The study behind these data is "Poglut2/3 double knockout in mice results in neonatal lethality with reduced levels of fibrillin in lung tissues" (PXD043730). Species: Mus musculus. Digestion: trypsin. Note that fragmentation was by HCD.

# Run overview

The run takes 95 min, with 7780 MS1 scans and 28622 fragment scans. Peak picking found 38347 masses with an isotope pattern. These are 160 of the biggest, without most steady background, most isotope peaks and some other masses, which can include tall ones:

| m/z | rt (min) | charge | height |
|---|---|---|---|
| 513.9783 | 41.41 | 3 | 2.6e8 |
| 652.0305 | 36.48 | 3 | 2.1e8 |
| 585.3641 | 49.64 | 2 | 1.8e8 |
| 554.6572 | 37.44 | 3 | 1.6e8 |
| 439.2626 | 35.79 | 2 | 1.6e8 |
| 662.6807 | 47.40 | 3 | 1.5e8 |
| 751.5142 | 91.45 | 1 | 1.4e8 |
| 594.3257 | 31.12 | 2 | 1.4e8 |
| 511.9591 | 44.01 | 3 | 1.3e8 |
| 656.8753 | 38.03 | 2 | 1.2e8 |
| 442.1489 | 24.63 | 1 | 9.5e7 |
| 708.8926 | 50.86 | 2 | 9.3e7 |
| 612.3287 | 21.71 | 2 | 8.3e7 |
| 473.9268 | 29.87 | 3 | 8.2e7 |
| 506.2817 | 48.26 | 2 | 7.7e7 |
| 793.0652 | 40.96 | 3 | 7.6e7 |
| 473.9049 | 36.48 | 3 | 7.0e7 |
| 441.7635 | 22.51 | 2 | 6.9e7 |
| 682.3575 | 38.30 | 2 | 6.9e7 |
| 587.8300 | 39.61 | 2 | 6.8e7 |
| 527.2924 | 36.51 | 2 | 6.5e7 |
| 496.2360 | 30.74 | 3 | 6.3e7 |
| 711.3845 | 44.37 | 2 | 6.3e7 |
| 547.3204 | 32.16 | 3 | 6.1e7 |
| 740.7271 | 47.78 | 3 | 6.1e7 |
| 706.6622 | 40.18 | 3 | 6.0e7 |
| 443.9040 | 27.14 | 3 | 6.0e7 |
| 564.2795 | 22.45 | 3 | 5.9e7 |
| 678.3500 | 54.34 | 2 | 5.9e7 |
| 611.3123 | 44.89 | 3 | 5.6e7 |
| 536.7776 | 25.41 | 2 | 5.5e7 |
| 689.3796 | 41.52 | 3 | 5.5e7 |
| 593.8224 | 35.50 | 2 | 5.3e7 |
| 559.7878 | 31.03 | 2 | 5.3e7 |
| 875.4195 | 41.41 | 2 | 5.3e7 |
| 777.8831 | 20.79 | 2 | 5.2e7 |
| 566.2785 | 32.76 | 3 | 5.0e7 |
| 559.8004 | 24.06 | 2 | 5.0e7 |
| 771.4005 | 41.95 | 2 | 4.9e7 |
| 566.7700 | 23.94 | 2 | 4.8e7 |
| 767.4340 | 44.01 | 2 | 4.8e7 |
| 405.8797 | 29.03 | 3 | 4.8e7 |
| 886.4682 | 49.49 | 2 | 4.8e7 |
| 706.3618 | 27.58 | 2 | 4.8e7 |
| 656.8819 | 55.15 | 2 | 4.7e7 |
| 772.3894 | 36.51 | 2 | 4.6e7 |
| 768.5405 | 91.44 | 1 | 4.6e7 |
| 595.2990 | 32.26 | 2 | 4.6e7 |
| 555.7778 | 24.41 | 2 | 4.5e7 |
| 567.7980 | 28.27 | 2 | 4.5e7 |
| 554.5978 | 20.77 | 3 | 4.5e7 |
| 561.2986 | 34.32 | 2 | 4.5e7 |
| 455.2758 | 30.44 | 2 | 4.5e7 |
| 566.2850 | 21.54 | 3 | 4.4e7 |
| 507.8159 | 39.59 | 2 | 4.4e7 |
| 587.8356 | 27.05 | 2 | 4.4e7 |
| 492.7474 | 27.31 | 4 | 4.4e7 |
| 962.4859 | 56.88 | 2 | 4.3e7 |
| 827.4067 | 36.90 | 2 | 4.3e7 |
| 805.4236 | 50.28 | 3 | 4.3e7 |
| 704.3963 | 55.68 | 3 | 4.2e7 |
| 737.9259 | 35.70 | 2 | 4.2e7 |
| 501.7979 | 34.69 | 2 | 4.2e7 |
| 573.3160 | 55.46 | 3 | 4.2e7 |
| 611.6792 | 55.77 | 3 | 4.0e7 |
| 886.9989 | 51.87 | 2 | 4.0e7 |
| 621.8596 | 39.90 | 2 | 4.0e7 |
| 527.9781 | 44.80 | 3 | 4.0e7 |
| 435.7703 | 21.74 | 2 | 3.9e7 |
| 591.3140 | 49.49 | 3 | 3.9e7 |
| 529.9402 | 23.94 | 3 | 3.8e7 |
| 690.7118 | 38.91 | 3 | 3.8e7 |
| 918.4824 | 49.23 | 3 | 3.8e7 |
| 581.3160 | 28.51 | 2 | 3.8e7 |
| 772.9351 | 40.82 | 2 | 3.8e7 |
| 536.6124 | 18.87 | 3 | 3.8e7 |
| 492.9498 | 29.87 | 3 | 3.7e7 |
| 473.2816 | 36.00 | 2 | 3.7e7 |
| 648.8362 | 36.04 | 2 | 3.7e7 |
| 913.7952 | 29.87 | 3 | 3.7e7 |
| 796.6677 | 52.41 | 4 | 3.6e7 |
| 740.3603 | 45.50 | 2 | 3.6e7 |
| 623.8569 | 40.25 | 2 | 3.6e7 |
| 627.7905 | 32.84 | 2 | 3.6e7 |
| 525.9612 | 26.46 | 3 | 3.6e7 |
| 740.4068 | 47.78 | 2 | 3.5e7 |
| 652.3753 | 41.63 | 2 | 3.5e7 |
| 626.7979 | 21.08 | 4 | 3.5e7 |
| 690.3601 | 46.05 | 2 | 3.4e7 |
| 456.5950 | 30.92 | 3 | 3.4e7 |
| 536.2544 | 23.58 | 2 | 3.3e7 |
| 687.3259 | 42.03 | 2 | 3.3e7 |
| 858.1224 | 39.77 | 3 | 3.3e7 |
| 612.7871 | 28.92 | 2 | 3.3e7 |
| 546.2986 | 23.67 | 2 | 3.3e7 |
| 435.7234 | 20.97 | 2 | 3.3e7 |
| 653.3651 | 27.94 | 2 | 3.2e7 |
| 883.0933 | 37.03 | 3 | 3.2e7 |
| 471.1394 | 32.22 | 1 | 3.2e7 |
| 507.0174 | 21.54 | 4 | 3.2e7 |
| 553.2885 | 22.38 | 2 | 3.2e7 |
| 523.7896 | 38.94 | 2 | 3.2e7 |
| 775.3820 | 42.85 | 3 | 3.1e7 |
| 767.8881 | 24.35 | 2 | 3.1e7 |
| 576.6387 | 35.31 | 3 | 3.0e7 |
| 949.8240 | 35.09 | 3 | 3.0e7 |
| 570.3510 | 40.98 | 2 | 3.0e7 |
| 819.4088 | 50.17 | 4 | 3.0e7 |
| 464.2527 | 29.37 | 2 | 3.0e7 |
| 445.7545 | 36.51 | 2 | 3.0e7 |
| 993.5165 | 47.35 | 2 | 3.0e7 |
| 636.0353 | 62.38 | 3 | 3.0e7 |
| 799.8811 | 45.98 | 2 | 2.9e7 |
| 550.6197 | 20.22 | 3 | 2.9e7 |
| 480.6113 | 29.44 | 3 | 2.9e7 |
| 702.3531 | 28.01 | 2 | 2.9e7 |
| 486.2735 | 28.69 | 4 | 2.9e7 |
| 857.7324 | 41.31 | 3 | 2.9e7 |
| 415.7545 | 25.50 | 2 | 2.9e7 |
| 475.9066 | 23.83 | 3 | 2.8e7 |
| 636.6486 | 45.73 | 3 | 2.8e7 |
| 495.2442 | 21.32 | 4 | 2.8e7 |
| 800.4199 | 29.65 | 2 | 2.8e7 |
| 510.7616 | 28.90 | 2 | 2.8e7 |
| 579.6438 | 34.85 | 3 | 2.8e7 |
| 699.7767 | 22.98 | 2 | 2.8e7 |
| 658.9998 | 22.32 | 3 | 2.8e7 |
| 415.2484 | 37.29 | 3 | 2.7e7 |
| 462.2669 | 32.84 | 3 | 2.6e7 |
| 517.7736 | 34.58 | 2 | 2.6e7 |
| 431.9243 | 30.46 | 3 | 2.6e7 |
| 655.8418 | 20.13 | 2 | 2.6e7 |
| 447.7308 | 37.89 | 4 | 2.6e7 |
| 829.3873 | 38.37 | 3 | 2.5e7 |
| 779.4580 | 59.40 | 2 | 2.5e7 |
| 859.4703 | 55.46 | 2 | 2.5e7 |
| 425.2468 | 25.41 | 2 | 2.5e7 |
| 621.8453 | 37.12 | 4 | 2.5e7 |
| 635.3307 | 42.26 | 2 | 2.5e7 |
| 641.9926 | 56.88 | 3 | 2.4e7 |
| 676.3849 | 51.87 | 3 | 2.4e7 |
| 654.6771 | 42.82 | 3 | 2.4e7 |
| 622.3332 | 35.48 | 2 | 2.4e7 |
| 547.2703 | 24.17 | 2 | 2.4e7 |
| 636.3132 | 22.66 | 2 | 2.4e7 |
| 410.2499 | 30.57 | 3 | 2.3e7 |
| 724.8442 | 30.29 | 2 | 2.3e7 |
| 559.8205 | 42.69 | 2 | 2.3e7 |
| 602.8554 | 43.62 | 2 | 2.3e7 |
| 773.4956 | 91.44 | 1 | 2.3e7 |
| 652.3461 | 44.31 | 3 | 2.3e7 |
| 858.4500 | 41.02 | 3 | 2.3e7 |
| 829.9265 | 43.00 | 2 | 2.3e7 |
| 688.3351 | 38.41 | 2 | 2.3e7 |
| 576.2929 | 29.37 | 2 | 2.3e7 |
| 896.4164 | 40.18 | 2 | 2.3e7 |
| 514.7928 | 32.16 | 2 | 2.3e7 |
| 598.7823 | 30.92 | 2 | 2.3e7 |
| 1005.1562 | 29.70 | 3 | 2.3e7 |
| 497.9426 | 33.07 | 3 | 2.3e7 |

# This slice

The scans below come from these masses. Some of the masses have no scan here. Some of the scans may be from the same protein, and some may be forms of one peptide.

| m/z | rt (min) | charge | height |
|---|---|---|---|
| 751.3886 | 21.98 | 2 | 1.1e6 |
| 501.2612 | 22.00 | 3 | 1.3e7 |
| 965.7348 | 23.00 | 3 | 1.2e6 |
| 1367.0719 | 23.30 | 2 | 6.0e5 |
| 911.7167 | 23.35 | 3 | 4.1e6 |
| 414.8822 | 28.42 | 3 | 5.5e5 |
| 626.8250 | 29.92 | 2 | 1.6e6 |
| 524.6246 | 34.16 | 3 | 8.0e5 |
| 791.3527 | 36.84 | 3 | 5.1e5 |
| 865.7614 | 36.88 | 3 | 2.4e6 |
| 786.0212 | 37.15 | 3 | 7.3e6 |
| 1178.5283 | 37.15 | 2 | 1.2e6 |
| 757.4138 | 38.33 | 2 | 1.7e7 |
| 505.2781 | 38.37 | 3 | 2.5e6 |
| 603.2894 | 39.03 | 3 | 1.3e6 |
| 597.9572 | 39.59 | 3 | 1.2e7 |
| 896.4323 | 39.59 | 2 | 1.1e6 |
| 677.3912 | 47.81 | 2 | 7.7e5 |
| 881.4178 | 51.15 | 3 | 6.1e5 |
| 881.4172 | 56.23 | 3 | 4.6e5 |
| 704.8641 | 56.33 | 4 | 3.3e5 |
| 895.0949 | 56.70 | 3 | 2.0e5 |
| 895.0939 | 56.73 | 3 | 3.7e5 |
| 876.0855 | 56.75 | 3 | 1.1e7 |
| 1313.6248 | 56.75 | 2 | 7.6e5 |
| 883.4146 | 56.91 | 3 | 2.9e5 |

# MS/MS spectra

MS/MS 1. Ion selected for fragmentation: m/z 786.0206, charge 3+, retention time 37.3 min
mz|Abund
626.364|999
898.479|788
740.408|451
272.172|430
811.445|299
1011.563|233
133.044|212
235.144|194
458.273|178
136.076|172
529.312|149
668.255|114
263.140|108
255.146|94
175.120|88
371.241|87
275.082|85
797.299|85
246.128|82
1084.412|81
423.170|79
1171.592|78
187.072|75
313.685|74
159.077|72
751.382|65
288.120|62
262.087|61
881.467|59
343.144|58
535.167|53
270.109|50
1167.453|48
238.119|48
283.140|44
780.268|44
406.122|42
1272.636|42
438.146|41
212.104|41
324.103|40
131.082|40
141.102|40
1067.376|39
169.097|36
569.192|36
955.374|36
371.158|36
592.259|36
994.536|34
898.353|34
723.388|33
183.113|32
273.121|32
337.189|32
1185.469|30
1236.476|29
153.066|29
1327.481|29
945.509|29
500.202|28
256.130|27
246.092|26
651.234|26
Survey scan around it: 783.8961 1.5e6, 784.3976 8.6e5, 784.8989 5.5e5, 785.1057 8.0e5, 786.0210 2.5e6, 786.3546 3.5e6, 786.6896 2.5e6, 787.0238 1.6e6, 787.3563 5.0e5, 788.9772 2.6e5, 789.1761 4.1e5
Peptide matches:
1. VYC(+57.02)NMETGETC(+57.02)ISANPASVPR: very high, 99%
Matched peaks: internal TG-CO 131.082 | immonium C(cam) 133.044 | immonium Y 136.076 | internal PA-CO 141.102 | internal TG 159.077 | internal PA 169.097 | y1 175.120 | internal GE 187.072 | internal NP 212.104 | a2 235.144 | internal PAS-H2O 238.119 | internal NM 246.092 | y2-NH3 255.146 | internal PAS 256.130 | internal TC(+57.02) 262.087 | b2 263.140 | internal ETG-H2O 270.109 | y2 272.172 | internal SAN 273.121 | internal C(+57.02)N 275.082 | internal ANP 283.140 | internal ETG 288.120 | y6 2+ 313.685 | internal YC(+57.02) 324.103 | y3 371.241 | internal C(+57.02)NM 406.122 | b3 423.170 | internal YC(+57.02)N 438.146 | y4 458.273 | y5 529.312 | internal C(+57.02)NME 535.167 | y6 626.364 | b5-NH3 651.234 | b5 668.255 | y7-NH3 723.388 | y7 740.408 | b6-NH3 780.268 | b6 797.299 | y8 811.445 | b7 898.353 | y9 898.479 | b8 955.374 | y10-NH3 994.536 | y10 1011.563 | b9-NH3 1067.376 | b9 1084.412 | b10-H2O 1167.453 | y11 1171.592 | b10 1185.469 | y12 1272.636 | b11-H2O 1327.481

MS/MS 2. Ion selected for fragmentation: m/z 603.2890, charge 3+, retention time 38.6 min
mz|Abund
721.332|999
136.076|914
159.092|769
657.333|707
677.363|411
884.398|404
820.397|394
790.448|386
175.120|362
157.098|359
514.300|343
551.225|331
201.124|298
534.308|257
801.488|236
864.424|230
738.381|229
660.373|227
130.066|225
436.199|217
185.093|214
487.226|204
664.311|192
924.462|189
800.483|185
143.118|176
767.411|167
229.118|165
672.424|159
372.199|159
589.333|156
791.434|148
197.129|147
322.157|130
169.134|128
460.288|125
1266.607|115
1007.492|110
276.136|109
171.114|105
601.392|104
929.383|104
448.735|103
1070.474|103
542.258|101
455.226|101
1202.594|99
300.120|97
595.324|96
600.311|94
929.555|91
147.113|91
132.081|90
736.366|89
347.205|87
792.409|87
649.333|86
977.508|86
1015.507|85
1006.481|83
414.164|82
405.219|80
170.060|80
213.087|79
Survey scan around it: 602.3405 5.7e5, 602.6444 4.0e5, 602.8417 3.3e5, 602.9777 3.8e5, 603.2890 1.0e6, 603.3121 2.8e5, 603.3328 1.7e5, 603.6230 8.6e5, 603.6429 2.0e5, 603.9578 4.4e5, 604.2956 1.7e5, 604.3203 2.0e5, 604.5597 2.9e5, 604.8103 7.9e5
Peptide matches:
1. SPDNKPVWYGLDM(+15.99)NR: very high, 99%
Matched peaks: immonium Y 136.076 | internal GL-CO 143.118 | a2 157.098 | immonium W 159.092 | internal PV-CO 169.134 | internal GL 171.114 | y1 175.120 | b2 185.093 | internal PV 197.129 | internal LD-CO 201.124 | internal PD 213.087 | internal LD 229.118 | b3 300.120 | y3-CH4SO 372.199 | b4 414.164 | y3 436.199 | internal PDNK 455.226 | y4-CH4SO 487.226 | b5 542.258 | y4 551.225 | y5-CH4SO 600.311 | y6-CH4SO 657.333 | y5 664.311 | y6 721.332 | b7 738.381 | y7-CH4SO 820.397 | y7 884.398 | b8 924.462 | y8-CH4SO 1006.481 | y8 1070.474 | y10-CH4SO 1202.594 | y10 1266.607
Probable co-eluting peptide: KTQEQLASEMAELTAR (3+, m/z 602.64): y3 347.205 | y4 460.288 | y5 589.333 | y6 660.373 | y9 1007.492 | b9 1015.507

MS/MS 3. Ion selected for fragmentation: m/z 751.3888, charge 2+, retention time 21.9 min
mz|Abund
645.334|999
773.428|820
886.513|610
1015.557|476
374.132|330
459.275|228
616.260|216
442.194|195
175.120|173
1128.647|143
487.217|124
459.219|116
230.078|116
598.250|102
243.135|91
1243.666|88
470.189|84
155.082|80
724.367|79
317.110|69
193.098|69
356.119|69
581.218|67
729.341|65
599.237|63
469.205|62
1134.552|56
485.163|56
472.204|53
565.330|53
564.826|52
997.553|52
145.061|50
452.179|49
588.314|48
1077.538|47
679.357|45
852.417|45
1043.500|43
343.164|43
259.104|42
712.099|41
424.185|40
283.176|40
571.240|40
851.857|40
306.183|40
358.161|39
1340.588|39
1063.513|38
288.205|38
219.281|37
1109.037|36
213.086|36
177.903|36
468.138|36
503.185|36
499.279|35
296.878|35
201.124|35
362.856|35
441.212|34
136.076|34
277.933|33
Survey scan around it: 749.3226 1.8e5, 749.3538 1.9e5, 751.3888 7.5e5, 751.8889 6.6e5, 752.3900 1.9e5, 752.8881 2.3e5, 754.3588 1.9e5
Peptide matches:
1. GSNDLEIKGEGNIR: very high, 99%
Matched peaks: b2 145.061 | y1 175.120 | internal ND 230.078 | internal LE 243.135 | b3 259.104 | y2 288.205 | internal SND 317.110 | internal NDL 343.164 | b4-H2O 356.119 | internal DLE 358.161 | b4 374.132 | a5 459.219 | y4 459.275 | b5-H2O 469.205 | b5-NH3 470.189 | internal NDLE 472.204 | b5 487.217 | y9-H2O 2+ 499.279 | y10 2+ 564.826 | y10 2+ iso1 565.330 | y5 588.314 | b6-H2O 598.250 | b6-NH3 599.237 | b6 616.260 | y6 645.334 | y12 2+ 679.357 | b7 729.341 | y7 773.428 | y8 886.513 | y9-H2O 997.553 | y9 1015.557 | b10 1043.500 | y10 1128.647 | y11 1243.666

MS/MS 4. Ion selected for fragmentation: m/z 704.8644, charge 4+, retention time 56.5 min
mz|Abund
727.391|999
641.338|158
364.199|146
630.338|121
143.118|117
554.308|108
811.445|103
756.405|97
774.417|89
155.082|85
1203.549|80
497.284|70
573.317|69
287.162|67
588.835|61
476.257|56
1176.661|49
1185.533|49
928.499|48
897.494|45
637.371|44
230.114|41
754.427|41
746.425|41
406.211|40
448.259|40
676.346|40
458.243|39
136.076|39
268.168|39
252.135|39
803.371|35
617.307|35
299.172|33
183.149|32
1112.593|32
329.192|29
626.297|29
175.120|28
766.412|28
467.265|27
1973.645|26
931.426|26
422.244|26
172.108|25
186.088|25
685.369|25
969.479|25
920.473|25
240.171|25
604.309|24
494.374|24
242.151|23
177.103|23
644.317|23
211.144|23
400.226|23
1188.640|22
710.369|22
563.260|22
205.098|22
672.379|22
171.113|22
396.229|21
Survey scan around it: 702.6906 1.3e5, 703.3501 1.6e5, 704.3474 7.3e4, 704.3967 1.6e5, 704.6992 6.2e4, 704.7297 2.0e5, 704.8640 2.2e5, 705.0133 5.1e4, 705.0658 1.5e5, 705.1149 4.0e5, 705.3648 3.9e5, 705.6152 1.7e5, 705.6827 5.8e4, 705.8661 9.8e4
Peptide matches:
1. GFTGLQGLPGPPGPNGEQGSAGIPGPFGPR: high, 90%
Matched peaks: internal GL-CO 143.118 | internal PG 155.082 | internal GL 171.113 | y1 175.120 | a2 177.103 | internal LP-CO 183.149 | internal QG 186.088 | b2 205.098 | internal LP 211.144 | internal LQ 242.151 | internal PGP 252.135 | internal GLP 268.168 | y5 2+ 287.162 | internal GLQ 299.172 | y3 329.192 | y7 2+ 364.199 | internal PGPPG 406.211 | a5 448.259 | b5-H2O 458.243 | b5 476.257 | y5 573.317 | b6 604.309 | y6 630.338 | y14-H2O 2+ 676.346 | y7-NH3 710.369 | y7 727.391 | a8 746.425 | b8-H2O 756.405 | b8 774.417 | y9 897.494 | b10 928.499 | y12 1112.593

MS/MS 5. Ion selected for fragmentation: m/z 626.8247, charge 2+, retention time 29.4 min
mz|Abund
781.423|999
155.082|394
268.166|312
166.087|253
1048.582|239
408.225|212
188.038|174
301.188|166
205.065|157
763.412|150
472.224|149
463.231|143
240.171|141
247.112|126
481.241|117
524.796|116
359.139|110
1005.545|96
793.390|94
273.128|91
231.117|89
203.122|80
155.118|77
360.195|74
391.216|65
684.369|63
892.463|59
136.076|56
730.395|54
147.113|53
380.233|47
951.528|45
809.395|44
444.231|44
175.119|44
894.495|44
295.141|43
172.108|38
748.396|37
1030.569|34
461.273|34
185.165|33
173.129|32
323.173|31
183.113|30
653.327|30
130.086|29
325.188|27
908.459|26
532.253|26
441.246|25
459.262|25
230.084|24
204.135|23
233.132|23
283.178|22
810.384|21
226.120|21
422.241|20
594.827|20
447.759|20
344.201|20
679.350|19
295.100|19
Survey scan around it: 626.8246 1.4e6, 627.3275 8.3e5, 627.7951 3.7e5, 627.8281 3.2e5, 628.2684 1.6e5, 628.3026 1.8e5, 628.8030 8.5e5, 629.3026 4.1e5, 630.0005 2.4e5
Peptide matches:
1. GM(+15.99)PGLPGPAGTPGK: very high, 99%
Matched peaks: y1-NH3 130.086 | y1 147.113 | internal PG 155.082 | y2 204.135 | b2 205.065 | internal GPA 226.120 | internal PGL 268.166 | y3-H2O 283.178 | b4-CH4SO 295.141 | y3 301.188 | internal PGPA 323.173 | internal GLPG 325.188 | b4 359.139 | y9 2+ 391.216 | b5-CH4SO 408.225 | internal PGLPG 422.241 | y5-H2O 441.246 | a5 444.231 | y10 2+ 447.759 | y5 459.262 | b5 472.224 | internal PGPAGT 481.241 | y12 2+ 524.796 | prec-CH4SO 2+ 594.827 | y8 684.369 | b9-CH4SO 730.395 | y9-H2O 763.412 | y9 781.423 | y11 951.528 | y12-H2O 1030.569 | y12 1048.582

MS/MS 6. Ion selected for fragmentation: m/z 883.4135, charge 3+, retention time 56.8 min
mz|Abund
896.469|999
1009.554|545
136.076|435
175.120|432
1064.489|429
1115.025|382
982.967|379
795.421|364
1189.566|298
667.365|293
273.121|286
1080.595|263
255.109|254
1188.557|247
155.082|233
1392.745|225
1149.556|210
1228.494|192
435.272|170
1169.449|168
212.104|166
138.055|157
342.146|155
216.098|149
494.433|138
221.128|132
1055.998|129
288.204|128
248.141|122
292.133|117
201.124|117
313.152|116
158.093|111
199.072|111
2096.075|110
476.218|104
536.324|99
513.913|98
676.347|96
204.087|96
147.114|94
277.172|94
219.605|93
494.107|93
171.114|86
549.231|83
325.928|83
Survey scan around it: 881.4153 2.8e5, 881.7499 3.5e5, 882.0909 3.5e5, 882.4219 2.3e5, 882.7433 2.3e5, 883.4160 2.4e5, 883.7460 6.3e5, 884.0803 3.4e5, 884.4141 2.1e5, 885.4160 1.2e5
Peptide matches:
1. GSQFTYGDYQSPNTAITQMTFLR with a sodium ion in place of a proton (+21.982 Da) (unlocalised): high, 90%
Matched peaks: immonium Y 136.076 | y1-NH3 158.093 | y1 175.120 | internal PN 212.104 | internal SQ 216.098 | b3-H2O 255.109 | b3 273.121 | y2 288.204 | internal YQ 292.133 | internal QSP 313.152 | y3 435.272 | internal YQSP 476.218 | y4 536.324 | y5 667.365 | y6 795.421 | y7 896.469 | y17 2+ 982.967 | y8 1009.554 | y18-NH3 2+ 1055.998 | y18 2+ 1064.489 | y9 1080.595 | y19 2+ 1115.025 | b10 1169.449 | y20 2+ 1188.557 | y12 1392.745

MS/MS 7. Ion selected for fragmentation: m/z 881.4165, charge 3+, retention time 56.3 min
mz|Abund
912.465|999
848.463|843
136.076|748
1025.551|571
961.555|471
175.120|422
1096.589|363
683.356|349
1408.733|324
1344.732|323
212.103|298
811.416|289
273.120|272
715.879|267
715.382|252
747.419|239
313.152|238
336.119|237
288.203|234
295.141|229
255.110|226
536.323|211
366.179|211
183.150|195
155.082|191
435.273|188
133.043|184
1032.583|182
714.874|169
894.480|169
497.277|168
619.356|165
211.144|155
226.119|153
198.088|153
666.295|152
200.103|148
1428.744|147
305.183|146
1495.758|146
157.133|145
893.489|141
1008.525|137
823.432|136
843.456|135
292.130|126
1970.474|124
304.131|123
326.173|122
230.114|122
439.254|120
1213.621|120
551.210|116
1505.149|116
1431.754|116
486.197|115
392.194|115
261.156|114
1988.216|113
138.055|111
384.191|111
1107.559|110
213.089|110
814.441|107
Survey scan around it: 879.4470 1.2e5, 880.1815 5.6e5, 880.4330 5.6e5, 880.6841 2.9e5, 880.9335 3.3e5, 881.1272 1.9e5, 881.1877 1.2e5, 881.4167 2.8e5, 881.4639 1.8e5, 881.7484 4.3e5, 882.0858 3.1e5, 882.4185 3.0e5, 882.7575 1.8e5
Compared with scan 6, this peptide measures about 5.99 Da lighter. The peaks in common include scan 6's b3, y1, y2, y3 and y4.
Peptide matches:
1. GSQFTYGDYQSPNTAITQM(+15.99)TFLR: very high, 99%
Matched peaks: immonium Y 136.076 | y1 175.120 | b3-H2O 255.110 | b3 273.120 | y2 288.203 | internal QSP-H2O 295.141 | internal QSP 313.152 | internal YGD 336.119 | internal PNTA 384.191 | y3 435.273 | internal PNTAI 497.277 | y4 536.323 | y5-CH4SO 619.356 | b6-H2O 666.295 | y5 683.356 | y6-CH4SO 747.419 | y6 811.416 | y7-CH4SO 848.463 | y7 912.465 | y8-CH4SO 961.555 | y8-NH3 1008.525 | y8 1025.551 | y9-CH4SO 1032.583 | y9 1096.589 | y12-CH4SO 1344.732 | y12 1408.733 | y13 1495.758

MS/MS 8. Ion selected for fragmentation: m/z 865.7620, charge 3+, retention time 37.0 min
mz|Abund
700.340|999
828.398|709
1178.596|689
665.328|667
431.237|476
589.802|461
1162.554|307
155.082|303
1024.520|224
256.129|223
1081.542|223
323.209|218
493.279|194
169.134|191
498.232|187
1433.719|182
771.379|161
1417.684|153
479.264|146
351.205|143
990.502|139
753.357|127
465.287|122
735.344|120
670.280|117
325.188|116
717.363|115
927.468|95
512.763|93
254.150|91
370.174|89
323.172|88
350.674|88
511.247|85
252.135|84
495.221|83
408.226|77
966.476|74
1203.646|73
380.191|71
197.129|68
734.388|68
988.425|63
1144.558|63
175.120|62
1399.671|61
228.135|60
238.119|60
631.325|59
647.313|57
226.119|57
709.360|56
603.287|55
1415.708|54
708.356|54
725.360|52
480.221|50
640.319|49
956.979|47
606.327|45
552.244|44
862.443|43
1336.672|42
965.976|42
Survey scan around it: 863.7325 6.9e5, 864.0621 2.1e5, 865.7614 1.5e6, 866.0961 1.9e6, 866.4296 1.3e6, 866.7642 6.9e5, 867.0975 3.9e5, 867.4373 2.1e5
Peptide matches:
1. GDPGPAGLPGSQGAPGTPGPVGAPGDAGQR: very high, 99%
Matched peaks: internal PG 155.082 | internal PV-CO 169.134 | y1 175.120 | internal PV 197.129 | internal GPA 226.119 | internal VGA 228.135 | internal PGT-H2O 238.119 | internal PGP 252.135 | internal GPV 254.150 | internal PGT 256.129 | internal PGPA 323.172 | internal GLPG 325.188 | y7 2+ 350.674 | internal PGPV 351.205 | internal PGSQ 370.174 | internal PGPAG 380.191 | internal PGPVG 408.226 | y4 431.237 | internal PGPVGA 479.264 | internal PGPAGL 493.279 | b6 495.221 | internal PGSQGA 498.232 | y11 2+ 512.763 | b7 552.244 | y13 2+ 589.802 | y6 603.287 | y14-H2O 2+ 631.325 | y14 2+ 640.319 | b8-H2O 647.313 | b8 665.328 | y7 700.340 | y16-H2O 2+ 708.356 | y16 2+ 717.363 | y8 771.379 | y9 828.398 | y10 927.468 | y22-H2O 2+ 956.979 | y22 2+ 965.976 | y22 2+ iso1 966.476 | y11 1024.520 | y12 1081.542 | b14 1162.554 | y13 1178.596 | y15 1336.672 | b17-H2O 1399.671 | y16-H2O 1415.708 | b17 1417.684 | y16 1433.719

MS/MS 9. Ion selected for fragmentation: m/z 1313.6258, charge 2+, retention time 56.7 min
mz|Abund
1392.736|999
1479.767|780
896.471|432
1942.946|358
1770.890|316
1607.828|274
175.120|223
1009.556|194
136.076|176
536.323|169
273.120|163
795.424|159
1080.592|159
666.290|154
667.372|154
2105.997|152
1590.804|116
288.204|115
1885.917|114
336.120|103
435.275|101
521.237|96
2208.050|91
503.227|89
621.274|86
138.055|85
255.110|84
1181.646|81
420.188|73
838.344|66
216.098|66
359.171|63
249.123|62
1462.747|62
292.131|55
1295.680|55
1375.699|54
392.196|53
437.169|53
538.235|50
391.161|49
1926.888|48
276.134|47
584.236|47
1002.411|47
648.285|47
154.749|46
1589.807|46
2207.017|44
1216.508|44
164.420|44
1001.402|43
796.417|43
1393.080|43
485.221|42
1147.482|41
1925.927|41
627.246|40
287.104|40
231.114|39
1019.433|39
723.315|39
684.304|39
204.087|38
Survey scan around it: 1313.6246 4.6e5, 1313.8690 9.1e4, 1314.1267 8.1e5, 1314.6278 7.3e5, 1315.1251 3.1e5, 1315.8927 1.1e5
Compared with scan 7, this peptide measures about 15.99 Da lighter. Shared peaks include scan 7's b3, y1, y2, y3 and y4. Moved by the same mass: scan 7's y5 to 667.372, y6 to 795.424, y7 to 896.471, y8 to 1009.556, y9 to 1080.592.
Peptide matches:
1. GSQFTYGDYQSPNTAITQMTFLR: very high, 99%
Matched peaks: immonium Y 136.076 | y1 175.120 | internal SQ 216.098 | internal FT-H2O 231.114 | internal FT 249.123 | b3-H2O 255.110 | b3 273.120 | internal QF 276.134 | y2 288.204 | internal YQ 292.131 | internal YGD 336.120 | a4 392.196 | b4 420.188 | y3 435.275 | internal TYGD 437.169 | b5-H2O 503.227 | b5 521.237 | y4 536.323 | b6-H2O 666.290 | y5 667.372 | b6 684.304 | b7-H2O 723.315 | y6 795.424 | b8-H2O 838.344 | y7 896.471 | b9-H2O 1001.402 | b9-H2O iso1 1002.411 | y8 1009.556 | y9 1080.592 | b10 1147.482 | y10 1181.646 | b11-H2O 1216.508 | y11 1295.680 | y12-NH3 1375.699 | y12 1392.736 | y13-NH3 1462.747 | y13 1479.767 | y14-H2O 1589.807 | y14-NH3 1590.804 | y14 1607.828 | y15 1770.890 | y16 1885.917 | y17-NH3 1925.927 | y17 1942.946 | y18 2105.997

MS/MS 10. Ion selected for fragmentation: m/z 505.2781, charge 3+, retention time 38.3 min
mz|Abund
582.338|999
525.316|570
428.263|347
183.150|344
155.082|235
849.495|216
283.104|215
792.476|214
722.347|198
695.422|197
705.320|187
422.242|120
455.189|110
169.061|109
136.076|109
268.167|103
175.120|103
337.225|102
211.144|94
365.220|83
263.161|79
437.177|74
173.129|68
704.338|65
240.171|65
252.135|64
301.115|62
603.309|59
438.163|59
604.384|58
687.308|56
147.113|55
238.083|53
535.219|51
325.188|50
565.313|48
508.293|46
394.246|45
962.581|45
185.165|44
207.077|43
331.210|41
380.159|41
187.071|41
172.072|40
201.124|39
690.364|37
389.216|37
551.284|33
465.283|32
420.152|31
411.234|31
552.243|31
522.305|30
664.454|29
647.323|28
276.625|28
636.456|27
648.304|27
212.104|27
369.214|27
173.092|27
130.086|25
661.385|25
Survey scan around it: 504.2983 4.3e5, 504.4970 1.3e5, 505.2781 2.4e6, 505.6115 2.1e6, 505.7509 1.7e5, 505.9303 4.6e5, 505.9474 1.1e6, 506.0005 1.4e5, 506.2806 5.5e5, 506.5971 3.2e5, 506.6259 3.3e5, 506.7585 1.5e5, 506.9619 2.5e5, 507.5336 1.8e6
Peptide matches:
1. EGNPGPLGPIGPPGVR: very high, 99%
Matched peaks: internal PG 155.082 | b2-H2O 169.061 | internal GN 172.072 | y1 175.120 | internal PL-CO 183.150 | b2 187.071 | internal PL 211.144 | internal NP 212.104 | internal PGP 252.135 | y5 2+ 263.161 | internal GPL 268.167 | b3-H2O 283.104 | b3 301.115 | internal GPLG 325.188 | y3 331.210 | internal PGPL 365.220 | b4-H2O 380.159 | y4-NH3 411.234 | internal PGPLG 422.242 | y4 428.263 | b5-H2O 437.177 | b5-NH3 438.163 | b5 455.189 | y5-NH3 508.293 | y5 525.316 | b6-NH3 535.219 | b6 552.243 | y6-NH3 565.313 | y6 582.338 | b7-H2O 647.323 | b7-NH3 648.304 | y7 695.422 | b8-H2O 704.338 | b8-NH3 705.320 | b8 722.347 | y8 792.476 | y9 849.495 | y10 962.581

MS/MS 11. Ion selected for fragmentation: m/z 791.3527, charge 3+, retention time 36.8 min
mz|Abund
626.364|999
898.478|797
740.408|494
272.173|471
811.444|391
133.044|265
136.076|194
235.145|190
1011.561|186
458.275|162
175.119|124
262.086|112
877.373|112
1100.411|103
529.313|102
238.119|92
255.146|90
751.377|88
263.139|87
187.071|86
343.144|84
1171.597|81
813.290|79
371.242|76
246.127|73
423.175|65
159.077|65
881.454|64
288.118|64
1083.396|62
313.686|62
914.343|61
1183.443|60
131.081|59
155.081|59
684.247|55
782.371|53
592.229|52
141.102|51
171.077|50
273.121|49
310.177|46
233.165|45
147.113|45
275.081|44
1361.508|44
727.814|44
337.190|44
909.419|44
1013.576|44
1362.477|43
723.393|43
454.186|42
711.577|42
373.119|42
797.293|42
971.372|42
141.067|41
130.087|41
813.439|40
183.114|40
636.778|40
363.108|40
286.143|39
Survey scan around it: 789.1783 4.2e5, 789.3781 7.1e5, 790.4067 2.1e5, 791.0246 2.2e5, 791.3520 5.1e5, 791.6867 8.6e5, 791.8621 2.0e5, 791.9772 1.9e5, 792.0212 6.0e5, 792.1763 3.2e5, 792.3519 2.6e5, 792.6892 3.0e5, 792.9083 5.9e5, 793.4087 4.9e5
Compared with scan 1, this peptide measures about 16.00 Da heavier. Recurring here: scan 1's y5, y6, y6 2+, y7, y8, y9, y10 and y11. Moved by the same mass: scan 1's b5 to 684.247, b6 to 813.290, b7 to 914.343, b8 to 971.372, b9 to 1100.411.
Peptide matches:
1. VYC(+57.02)NM(+15.99)ETGETC(+57.02)ISANPASVPR: very high, 99%
Matched peaks: internal TG-CO 131.081 | immonium C(cam) 133.044 | immonium Y 136.076 | internal TG-H2O 141.067 | internal TG 159.077 | y1 175.119 | internal GE 187.071 | a2 235.145 | y2-NH3 255.146 | internal NM(+15.99) 262.086 | b2 263.139 | y2 272.173 | internal SAN 273.121 | internal C(+57.02)N 275.081 | internal ETG 288.118 | y6 2+ 313.686 | y3 371.242 | b3 423.175 | y4 458.275 | y5 529.313 | y6 626.364 | b5 684.247 | y7-NH3 723.393 | y7 740.408 | y8 811.444 | b6 813.290 | y9-NH3 881.454 | y9 898.478 | y17-H2O 2+ 909.419 | b7 914.343 | b8 971.372 | y10 1011.561 | b9-NH3 1083.396 | b9 1100.411 | y11 1171.597 | b10-H2O 1183.443

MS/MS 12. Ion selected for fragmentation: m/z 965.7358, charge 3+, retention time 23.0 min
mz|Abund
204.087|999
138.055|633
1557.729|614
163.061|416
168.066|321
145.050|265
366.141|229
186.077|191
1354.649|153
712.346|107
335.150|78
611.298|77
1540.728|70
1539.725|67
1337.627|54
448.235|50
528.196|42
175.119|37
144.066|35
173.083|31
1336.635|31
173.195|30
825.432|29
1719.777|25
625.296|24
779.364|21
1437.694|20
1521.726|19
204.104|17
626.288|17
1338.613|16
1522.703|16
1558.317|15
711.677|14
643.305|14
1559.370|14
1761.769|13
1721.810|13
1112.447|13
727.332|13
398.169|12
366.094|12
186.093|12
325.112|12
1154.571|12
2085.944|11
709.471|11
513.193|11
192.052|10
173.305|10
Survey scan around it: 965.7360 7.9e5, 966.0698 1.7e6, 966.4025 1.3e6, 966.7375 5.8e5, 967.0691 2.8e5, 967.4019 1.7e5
Peptide matches:
1. EASQNLTYIC(+57.02)R, glycosylated (about 1541 Da of glycan, composition uncertain): high, 90%
Matched peaks: HexNAc fragment 138.055 | HexNAc fragment 144.066 | HexNAc-2H2O 168.066 | y1 175.119 | HexNAc-H2O 186.077 | HexNAc 204.087 | y2 335.150 | HexHexNAc 366.141 | b4-H2O 398.169 | y3 448.235 | b5-NH3 513.193 | Hex2HexNAc 528.196 | y4 611.298 | b6-H2O 625.296 | b6 643.305 | y5 712.346 | b7-NH3 727.332 | Y1 2+ 779.364 | y6 825.432 | y9 1154.571 | Y0 1354.649 | Y1 1557.729

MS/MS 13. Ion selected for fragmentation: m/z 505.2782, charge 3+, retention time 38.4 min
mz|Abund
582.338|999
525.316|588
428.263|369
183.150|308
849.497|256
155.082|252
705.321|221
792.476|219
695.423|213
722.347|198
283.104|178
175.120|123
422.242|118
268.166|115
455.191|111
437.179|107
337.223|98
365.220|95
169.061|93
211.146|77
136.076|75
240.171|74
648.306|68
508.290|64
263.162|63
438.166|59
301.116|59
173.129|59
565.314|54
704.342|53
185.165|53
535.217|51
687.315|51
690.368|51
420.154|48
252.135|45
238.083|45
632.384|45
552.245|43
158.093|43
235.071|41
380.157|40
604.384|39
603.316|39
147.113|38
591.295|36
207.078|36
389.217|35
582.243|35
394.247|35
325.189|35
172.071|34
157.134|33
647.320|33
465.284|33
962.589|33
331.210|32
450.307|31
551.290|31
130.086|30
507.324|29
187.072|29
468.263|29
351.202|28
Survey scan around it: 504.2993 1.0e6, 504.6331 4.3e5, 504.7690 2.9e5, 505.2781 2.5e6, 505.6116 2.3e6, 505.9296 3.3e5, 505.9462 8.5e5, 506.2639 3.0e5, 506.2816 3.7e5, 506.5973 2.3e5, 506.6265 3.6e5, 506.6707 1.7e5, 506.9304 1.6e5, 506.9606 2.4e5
Same precursor as scan 10 and at about the same time. Recurring here: that scan's y4, y5, y5 2+, y6, y7, y8, y9 and y10.
Peptide matches:
1. EGNPGPLGPIGPPGVR: very high, 99%
Matched peaks: internal PG 155.082 | y1-NH3 158.093 | b2-H2O 169.061 | internal GN 172.071 | y1 175.120 | internal PL-CO 183.150 | b2 187.072 | internal PL 211.146 | internal PGP 252.135 | y5 2+ 263.162 | internal GPL 268.166 | b3-H2O 283.104 | b3 301.116 | internal GPLG 325.189 | y3 331.210 | internal PPGV 351.202 | internal PGPL 365.220 | b4-H2O 380.157 | internal PGPLG 422.242 | y4 428.263 | b5-H2O 437.179 | b5-NH3 438.166 | b5 455.191 | y5-NH3 508.290 | y5 525.316 | b6-NH3 535.217 | b6 552.245 | y6-NH3 565.314 | y6 582.338 | b7-H2O 647.320 | b7-NH3 648.306 | y7 695.423 | b8-H2O 704.342 | b8-NH3 705.321 | b8 722.347 | y8 792.476 | y9 849.497 | y10 962.589

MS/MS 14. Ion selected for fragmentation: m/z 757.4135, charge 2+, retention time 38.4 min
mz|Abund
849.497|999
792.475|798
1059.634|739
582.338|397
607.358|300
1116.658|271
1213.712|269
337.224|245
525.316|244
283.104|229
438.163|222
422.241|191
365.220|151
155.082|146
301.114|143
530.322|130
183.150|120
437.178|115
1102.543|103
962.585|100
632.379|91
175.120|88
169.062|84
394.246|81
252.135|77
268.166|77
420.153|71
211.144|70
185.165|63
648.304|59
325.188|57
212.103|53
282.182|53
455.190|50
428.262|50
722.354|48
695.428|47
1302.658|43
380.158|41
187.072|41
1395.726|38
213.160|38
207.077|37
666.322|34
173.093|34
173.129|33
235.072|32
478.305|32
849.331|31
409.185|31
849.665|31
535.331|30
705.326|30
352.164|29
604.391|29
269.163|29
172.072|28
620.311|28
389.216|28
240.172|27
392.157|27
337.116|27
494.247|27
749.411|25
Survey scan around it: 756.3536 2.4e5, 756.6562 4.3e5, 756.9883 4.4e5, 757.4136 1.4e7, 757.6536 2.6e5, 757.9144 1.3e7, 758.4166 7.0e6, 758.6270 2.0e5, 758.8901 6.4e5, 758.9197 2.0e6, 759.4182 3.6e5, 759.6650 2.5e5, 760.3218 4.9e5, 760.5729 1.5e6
The same neutral mass as scan 10, at another charge and at about the same time. Recurring here: that scan's y1, y4, y5, y6, y7, y8, y9 and y10.
Peptide matches:
1. EGNPGPLGPIGPPGVR: very high, 99%
Matched peaks: internal PG 155.082 | b2-H2O 169.062 | internal GN 172.072 | y1 175.120 | internal PL-CO 183.150 | b2 187.072 | internal PL 211.144 | internal NP 212.103 | internal PGP 252.135 | internal GPL 268.166 | b3-H2O 283.104 | b3 301.114 | internal GPLG 325.188 | internal PGPL 365.220 | b4-H2O 380.158 | internal PGPLG 422.241 | y4 428.262 | b5-H2O 437.178 | b5-NH3 438.163 | b5 455.190 | internal PLGPI 478.305 | y5 525.316 | y11 2+ 530.322 | y6 582.338 | y13 2+ 607.358 | b7-NH3 648.304 | y7 695.428 | b8-NH3 705.326 | b8 722.354 | y8 792.475 | y9 849.497 | y10 962.585 | y11 1059.634 | y12 1116.658 | y13 1213.712

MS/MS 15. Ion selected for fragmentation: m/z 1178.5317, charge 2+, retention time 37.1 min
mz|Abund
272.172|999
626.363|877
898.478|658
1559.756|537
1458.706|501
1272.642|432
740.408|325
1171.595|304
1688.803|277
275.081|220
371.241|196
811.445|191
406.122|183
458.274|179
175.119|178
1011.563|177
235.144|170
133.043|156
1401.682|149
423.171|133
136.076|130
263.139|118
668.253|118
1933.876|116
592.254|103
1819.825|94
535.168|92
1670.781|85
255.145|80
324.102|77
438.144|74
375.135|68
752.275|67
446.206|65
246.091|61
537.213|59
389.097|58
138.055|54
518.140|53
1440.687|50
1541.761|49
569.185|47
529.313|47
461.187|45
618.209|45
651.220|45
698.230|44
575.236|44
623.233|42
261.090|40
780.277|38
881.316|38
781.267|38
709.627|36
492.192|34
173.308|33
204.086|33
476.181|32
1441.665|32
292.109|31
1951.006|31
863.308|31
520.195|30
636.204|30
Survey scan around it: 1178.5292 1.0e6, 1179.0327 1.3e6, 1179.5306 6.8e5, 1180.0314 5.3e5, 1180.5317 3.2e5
The same neutral mass as scan 1, at another charge and at about the same time. Shared peaks include that scan's y5, y6, y7, y8, y9, y10, y11 and y12.
Peptide matches:
1. VYC(+57.02)NMETGETC(+57.02)ISANPASVPR: very high, 99%
Matched peaks: immonium C(cam) 133.043 | immonium Y 136.076 | y1 175.119 | a2 235.144 | internal NM 246.091 | y2-NH3 255.145 | internal ME 261.090 | b2 263.139 | y2 272.172 | internal C(+57.02)N 275.081 | internal YC(+57.02) 324.102 | y3 371.241 | internal NME 375.135 | internal C(+57.02)NM 406.122 | b3 423.171 | internal YC(+57.02)N 438.144 | y4 458.274 | internal NMET 476.181 | y5 529.313 | internal C(+57.02)NME 535.168 | b4 537.213 | internal YC(+57.02)NM 569.185 | y6 626.363 | b5 668.253 | y7 740.408 | b6-NH3 780.277 | y8 811.445 | b7-NH3 881.316 | y9 898.478 | y10 1011.563 | y11 1171.595 | y12 1272.642 | y13 1401.682 | y14-H2O 1440.687 | y14-NH3 1441.665 | y14 1458.706 | y15 1559.756 | y16-H2O 1670.781 | y16 1688.803 | y17 1819.825 | y18 1933.876

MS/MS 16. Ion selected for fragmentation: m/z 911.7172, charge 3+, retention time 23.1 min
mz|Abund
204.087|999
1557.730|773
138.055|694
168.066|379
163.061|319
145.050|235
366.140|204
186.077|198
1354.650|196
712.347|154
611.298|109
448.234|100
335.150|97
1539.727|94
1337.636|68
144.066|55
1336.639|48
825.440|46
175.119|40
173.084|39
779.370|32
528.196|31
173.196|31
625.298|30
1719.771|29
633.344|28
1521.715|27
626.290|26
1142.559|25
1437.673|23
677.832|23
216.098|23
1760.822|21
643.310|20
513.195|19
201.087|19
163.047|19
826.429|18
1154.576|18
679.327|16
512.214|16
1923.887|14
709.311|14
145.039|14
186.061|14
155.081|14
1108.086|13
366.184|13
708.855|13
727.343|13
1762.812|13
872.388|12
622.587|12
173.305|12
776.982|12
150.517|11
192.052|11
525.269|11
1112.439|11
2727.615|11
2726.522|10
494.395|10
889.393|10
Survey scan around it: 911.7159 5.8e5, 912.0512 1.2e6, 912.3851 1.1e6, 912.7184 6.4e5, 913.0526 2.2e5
Peptide matches:
1. EASQNLTYIC(+57.02)R with an N-glycan of about 1378 Da, composition not settled: high, 90%
Matched peaks: HexNAc fragment 138.055 | HexNAc fragment 144.066 | HexNAc-2H2O 168.066 | y1 175.119 | HexNAc-H2O 186.077 | b2 201.087 | HexNAc 204.087 | internal SQ 216.098 | y2 335.150 | HexHexNAc 366.140 | y3 448.234 | b5-H2O 512.214 | b5-NH3 513.195 | y8-H2O 2+ 525.269 | Hex2HexNAc 528.196 | y4 611.298 | b6-H2O 625.298 | b6 643.310 | Y0 2+ 677.832 | y5 712.347 | Y1 2+ 779.370 | Y0 1354.650 | Y1 1557.730

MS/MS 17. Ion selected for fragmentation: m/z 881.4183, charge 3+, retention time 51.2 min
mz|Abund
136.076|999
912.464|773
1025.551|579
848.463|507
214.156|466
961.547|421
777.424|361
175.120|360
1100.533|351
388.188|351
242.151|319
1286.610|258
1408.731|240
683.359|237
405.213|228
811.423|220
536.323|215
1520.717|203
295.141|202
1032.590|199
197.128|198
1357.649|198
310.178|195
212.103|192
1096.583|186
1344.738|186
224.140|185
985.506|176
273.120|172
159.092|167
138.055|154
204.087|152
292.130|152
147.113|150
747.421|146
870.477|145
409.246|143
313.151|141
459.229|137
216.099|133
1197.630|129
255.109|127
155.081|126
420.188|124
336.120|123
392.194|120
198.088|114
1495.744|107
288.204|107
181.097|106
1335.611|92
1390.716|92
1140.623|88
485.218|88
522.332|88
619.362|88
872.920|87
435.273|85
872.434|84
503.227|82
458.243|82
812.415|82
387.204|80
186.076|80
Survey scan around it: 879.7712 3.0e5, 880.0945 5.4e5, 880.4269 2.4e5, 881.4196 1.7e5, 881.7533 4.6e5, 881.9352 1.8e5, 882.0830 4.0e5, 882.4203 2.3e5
Same precursor as scan 7, but 5 min earlier. Shared peaks include scan 7's y4, y5, y6, y7, y8, y9, y12 and y13.
Peptide matches:
1. GSQFTYGDYQSPNTAITQM(+15.99)TFLR: very high, 99%
Matched peaks: immonium Y 136.076 | y1 175.120 | b3-H2O 255.109 | b3 273.120 | y2 288.204 | internal QSP-H2O 295.141 | internal QSP 313.151 | internal YGD 336.120 | a4 392.194 | b4 420.188 | y3 435.273 | b5-H2O 503.227 | y4 536.323 | y5-CH4SO 619.362 | y5 683.359 | y6-CH4SO 747.421 | y6 811.423 | y14 2+ 812.415 | y7-CH4SO 848.463 | y7 912.464 | y8-CH4SO 961.547 | y8 1025.551 | y9-CH4SO 1032.590 | y9 1096.583 | y10 1197.630 | y12-CH4SO 1344.738 | y12-H2O 1390.716 | y12 1408.731 | y13 1495.744

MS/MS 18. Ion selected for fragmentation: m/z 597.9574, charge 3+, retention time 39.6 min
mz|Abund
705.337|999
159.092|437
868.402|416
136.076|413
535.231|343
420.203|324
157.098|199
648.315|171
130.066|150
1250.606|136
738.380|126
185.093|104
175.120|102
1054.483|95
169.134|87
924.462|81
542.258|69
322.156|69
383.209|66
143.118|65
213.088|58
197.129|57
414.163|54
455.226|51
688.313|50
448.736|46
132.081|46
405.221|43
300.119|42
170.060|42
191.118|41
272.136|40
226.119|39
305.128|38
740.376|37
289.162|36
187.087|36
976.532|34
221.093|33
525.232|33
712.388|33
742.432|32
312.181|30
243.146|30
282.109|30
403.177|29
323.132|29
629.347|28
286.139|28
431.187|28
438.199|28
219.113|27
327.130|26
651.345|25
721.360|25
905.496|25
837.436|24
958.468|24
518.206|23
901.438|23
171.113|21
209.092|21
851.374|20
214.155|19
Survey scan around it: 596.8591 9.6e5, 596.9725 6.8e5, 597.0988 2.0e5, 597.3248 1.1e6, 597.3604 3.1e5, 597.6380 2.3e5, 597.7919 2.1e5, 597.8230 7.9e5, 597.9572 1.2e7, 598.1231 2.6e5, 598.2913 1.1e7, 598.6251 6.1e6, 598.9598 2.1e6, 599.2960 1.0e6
Relative to scan 2, this peptide measures about 15.99 Da lighter. Recurring here: scan 2's b2, b3, b4, b5, b7, b8 and y1. Moved by the same mass: scan 2's y3 to 420.203, y4 to 535.231, y5 to 648.315, y6 to 705.337, y7 to 868.402.
Peptide matches:
1. SPDNKPVWYGLDMNR: very high, 99%
Matched peaks: immonium Y 136.076 | internal GL-CO 143.118 | a2 157.098 | immonium W 159.092 | internal PV-CO 169.134 | internal GL 171.113 | y1 175.120 | b2 185.093 | internal PV 197.129 | internal PD 213.088 | internal YG 221.093 | internal NK 243.146 | y2-NH3 272.136 | b3-H2O 282.109 | internal GLD 286.139 | y2 289.162 | b3 300.119 | internal PDN 327.130 | internal PVW 383.209 | y3-NH3 403.177 | b4 414.163 | y3 420.203 | internal PDNK 455.226 | y4-NH3 518.206 | b5-NH3 525.232 | y4 535.231 | b5 542.258 | y5 648.315 | internal PDNKPV 651.345 | y6-NH3 688.313 | y6 705.337 | b7-NH3 721.360 | b7 738.380 | y7-NH3 851.374 | y7 868.402 | b8 924.462 | y8 1054.483 | y10 1250.606

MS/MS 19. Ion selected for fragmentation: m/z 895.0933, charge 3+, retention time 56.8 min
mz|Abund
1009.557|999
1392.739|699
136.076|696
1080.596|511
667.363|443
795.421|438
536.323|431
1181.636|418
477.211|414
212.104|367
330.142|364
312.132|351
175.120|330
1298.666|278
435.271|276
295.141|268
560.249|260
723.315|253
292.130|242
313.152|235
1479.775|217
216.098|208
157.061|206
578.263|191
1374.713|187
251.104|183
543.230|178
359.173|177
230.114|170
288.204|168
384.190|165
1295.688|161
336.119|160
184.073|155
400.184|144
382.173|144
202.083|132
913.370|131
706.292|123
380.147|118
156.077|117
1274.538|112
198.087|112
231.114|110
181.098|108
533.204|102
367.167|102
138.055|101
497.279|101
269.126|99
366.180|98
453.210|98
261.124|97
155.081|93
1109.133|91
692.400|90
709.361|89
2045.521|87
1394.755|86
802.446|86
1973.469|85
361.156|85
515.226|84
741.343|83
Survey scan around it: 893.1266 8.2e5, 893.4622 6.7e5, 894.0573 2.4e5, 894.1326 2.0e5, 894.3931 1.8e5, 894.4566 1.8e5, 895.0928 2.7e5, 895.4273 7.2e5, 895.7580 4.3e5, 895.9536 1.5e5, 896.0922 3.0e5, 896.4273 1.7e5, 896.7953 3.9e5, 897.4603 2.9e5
Against scan 9, the neutral mass is about 57.02 Da heavier. The peaks in common include scan 9's y5, y6, y8, y9, y10, y11, y12 and y13. Shifted by that mass: that scan's b3 to 330.142, b4 to 477.211, b5 to 578.263.
Peptide matches:
1. (+57.02)-GSQFTYGDYQSPNTAITQMTFLR: moderate, 75%
Matched peaks: immonium Y 136.076 | y1 175.120 | b2-H2O 184.073 | internal SQ-H2O 198.087 | b2 202.083 | internal PN 212.104 | internal SQ 216.098 | internal TQ 230.114 | y2 288.204 | internal YQ 292.130 | internal QSP-H2O 295.141 | b3-H2O 312.132 | internal QSP 313.152 | b3 330.142 | internal YGD 336.119 | internal TQM 361.156 | internal PNTA 384.190 | internal SPNT 400.184 | y3 435.271 | b4 477.211 | y4 536.323 | b5-H2O 560.249 | b5 578.263 | y5 667.363 | b6-H2O 723.315 | y6 795.421 | b8 913.370 | y8 1009.557 | y9 1080.596 | y10 1181.636 | y11 1295.688 | y12-H2O 1374.713 | y12 1392.739 | y13 1479.775

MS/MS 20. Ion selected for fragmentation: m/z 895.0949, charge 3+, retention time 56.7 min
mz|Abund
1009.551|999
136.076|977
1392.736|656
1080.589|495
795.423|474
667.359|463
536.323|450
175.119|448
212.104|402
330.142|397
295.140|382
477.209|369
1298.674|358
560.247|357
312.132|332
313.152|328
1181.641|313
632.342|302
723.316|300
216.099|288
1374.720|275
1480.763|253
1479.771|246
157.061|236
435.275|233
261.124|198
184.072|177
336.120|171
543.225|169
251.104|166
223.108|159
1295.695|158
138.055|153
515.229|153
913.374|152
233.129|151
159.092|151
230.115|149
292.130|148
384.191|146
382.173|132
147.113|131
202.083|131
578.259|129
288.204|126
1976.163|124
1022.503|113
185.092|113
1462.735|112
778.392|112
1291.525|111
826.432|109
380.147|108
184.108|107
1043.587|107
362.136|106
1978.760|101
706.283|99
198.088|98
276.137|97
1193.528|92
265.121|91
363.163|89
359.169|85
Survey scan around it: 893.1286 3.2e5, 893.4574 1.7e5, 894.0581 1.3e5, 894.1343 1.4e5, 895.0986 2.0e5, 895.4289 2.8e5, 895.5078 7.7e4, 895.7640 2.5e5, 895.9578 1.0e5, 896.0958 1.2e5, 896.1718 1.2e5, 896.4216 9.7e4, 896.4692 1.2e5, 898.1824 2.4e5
Against scan 9, the neutral mass is about 57.03 Da heavier. The peaks in common include that scan's y5, y6, y8, y9, y10, y11, y12 and y13. Shifted by that mass: that scan's b3 to 330.142, b4 to 477.209, b5 to 578.259.
Peptide matches:
1. (+57.02)-GSQFTYGDYQSPNTAITQMTFLR: moderate, 75%
Matched peaks: immonium Y 136.076 | y1 175.119 | b2-H2O 184.072 | internal PN-CO 184.108 | internal SP 185.092 | internal SQ-H2O 198.088 | b2 202.083 | internal PN 212.104 | internal SQ 216.099 | internal TQ 230.115 | internal TY 265.121 | internal QF 276.137 | y2 288.204 | internal YQ 292.130 | internal QSP-H2O 295.140 | b3-H2O 312.132 | internal QSP 313.152 | b3 330.142 | internal YGD 336.120 | internal PNTA 384.191 | y3 435.275 | b4 477.209 | y4 536.323 | b5-H2O 560.247 | b5 578.259 | y5 667.359 | b6-H2O 723.316 | y6-NH3 778.392 | y6 795.423 | b8 913.374 | y8 1009.551 | y9 1080.589 | y10 1181.641 | b11 1291.525 | y11 1295.695 | y12-H2O 1374.720 | y12 1392.736 | y13-NH3 1462.735 | y13 1479.771 | y13 iso1 1480.763

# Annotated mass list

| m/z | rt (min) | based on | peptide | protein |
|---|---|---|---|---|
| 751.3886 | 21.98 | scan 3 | GSNDLEIKGEGNIR | Col5a2 |
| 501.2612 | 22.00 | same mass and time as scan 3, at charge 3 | GSNDLEIKGEGNIR | Col5a2 |
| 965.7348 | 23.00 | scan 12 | EASQNLTYIC(+57.02)R with an N-glycan of about 1541 Da, composition not settled | Col5a2 |
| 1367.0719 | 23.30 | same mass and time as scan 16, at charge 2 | EASQNLTYIC(+57.02)R plus an N-glycan near 1378 Da; its composition is open | Col5a2 |
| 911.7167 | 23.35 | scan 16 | EASQNLTYIC(+57.02)R, glycosylated (about 1378 Da of glycan, composition uncertain) | Col5a2 |
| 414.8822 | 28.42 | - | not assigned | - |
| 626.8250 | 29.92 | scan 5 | GM(+15.99)PGLPGPAGTPGK | Col5a2 |
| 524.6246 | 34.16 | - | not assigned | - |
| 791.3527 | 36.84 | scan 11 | VYC(+57.02)NM(+15.99)ETGETC(+57.02)ISANPASVPR | Col5a2 |
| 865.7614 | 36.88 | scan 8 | GDPGPAGLPGSQGAPGTPGPVGAPGDAGQR | Col5a2 |
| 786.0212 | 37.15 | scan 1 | VYC(+57.02)NMETGETC(+57.02)ISANPASVPR | Col5a2 |
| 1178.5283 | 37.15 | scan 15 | VYC(+57.02)NMETGETC(+57.02)ISANPASVPR | Col5a2 |
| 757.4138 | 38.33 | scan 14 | EGNPGPLGPIGPPGVR | Col5a2 |
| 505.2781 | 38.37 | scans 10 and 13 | EGNPGPLGPIGPPGVR | Col5a2 |
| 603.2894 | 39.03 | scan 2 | SPDNKPVWYGLDM(+15.99)NR | Col5a2 |
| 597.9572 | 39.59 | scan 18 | SPDNKPVWYGLDMNR | Col5a2 |
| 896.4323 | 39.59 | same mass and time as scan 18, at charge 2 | SPDNKPVWYGLDMNR | Col5a2 |
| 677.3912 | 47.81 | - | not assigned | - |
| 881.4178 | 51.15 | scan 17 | GSQFTYGDYQSPNTAITQM(+15.99)TFLR | Col5a2 |
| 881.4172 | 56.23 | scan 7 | GSQFTYGDYQSPNTAITQM(+15.99)TFLR | Col5a2 |
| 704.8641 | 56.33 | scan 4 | GFTGLQGLPGPPGPNGEQGSAGIPGPFGPR | Col5a2 |
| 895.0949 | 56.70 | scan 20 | (+57.02)-GSQFTYGDYQSPNTAITQMTFLR (uncertain) | Col5a2, if the peptide is right |
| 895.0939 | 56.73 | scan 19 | (+57.02)-GSQFTYGDYQSPNTAITQMTFLR (uncertain) | Col5a2, if the peptide is right |
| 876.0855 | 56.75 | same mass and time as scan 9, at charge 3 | GSQFTYGDYQSPNTAITQMTFLR | Col5a2 |
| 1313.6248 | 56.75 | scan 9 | GSQFTYGDYQSPNTAITQMTFLR | Col5a2 |
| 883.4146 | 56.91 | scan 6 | GSQFTYGDYQSPNTAITQMTFLR plus a sodium ion in place of a proton (+21.982 Da), site not determined | Col5a2 |

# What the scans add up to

- Scans 1, 2, 3, 4, 5, 6, 7, 8, 9, 10, 11, 12, 13, 14, 15, 16, 17 and 18: 9 peptides of Collagen alpha-2(V) chain (Col5a2, Q3U962). These scans cover residues 1003-1016, 1069-1098, 1144-1173, 1185-1200, 1324-1344, 1352-1389, 1394-1404 and 1425-1438 of its 1497 residues. Scans 19 and 20 may belong here too.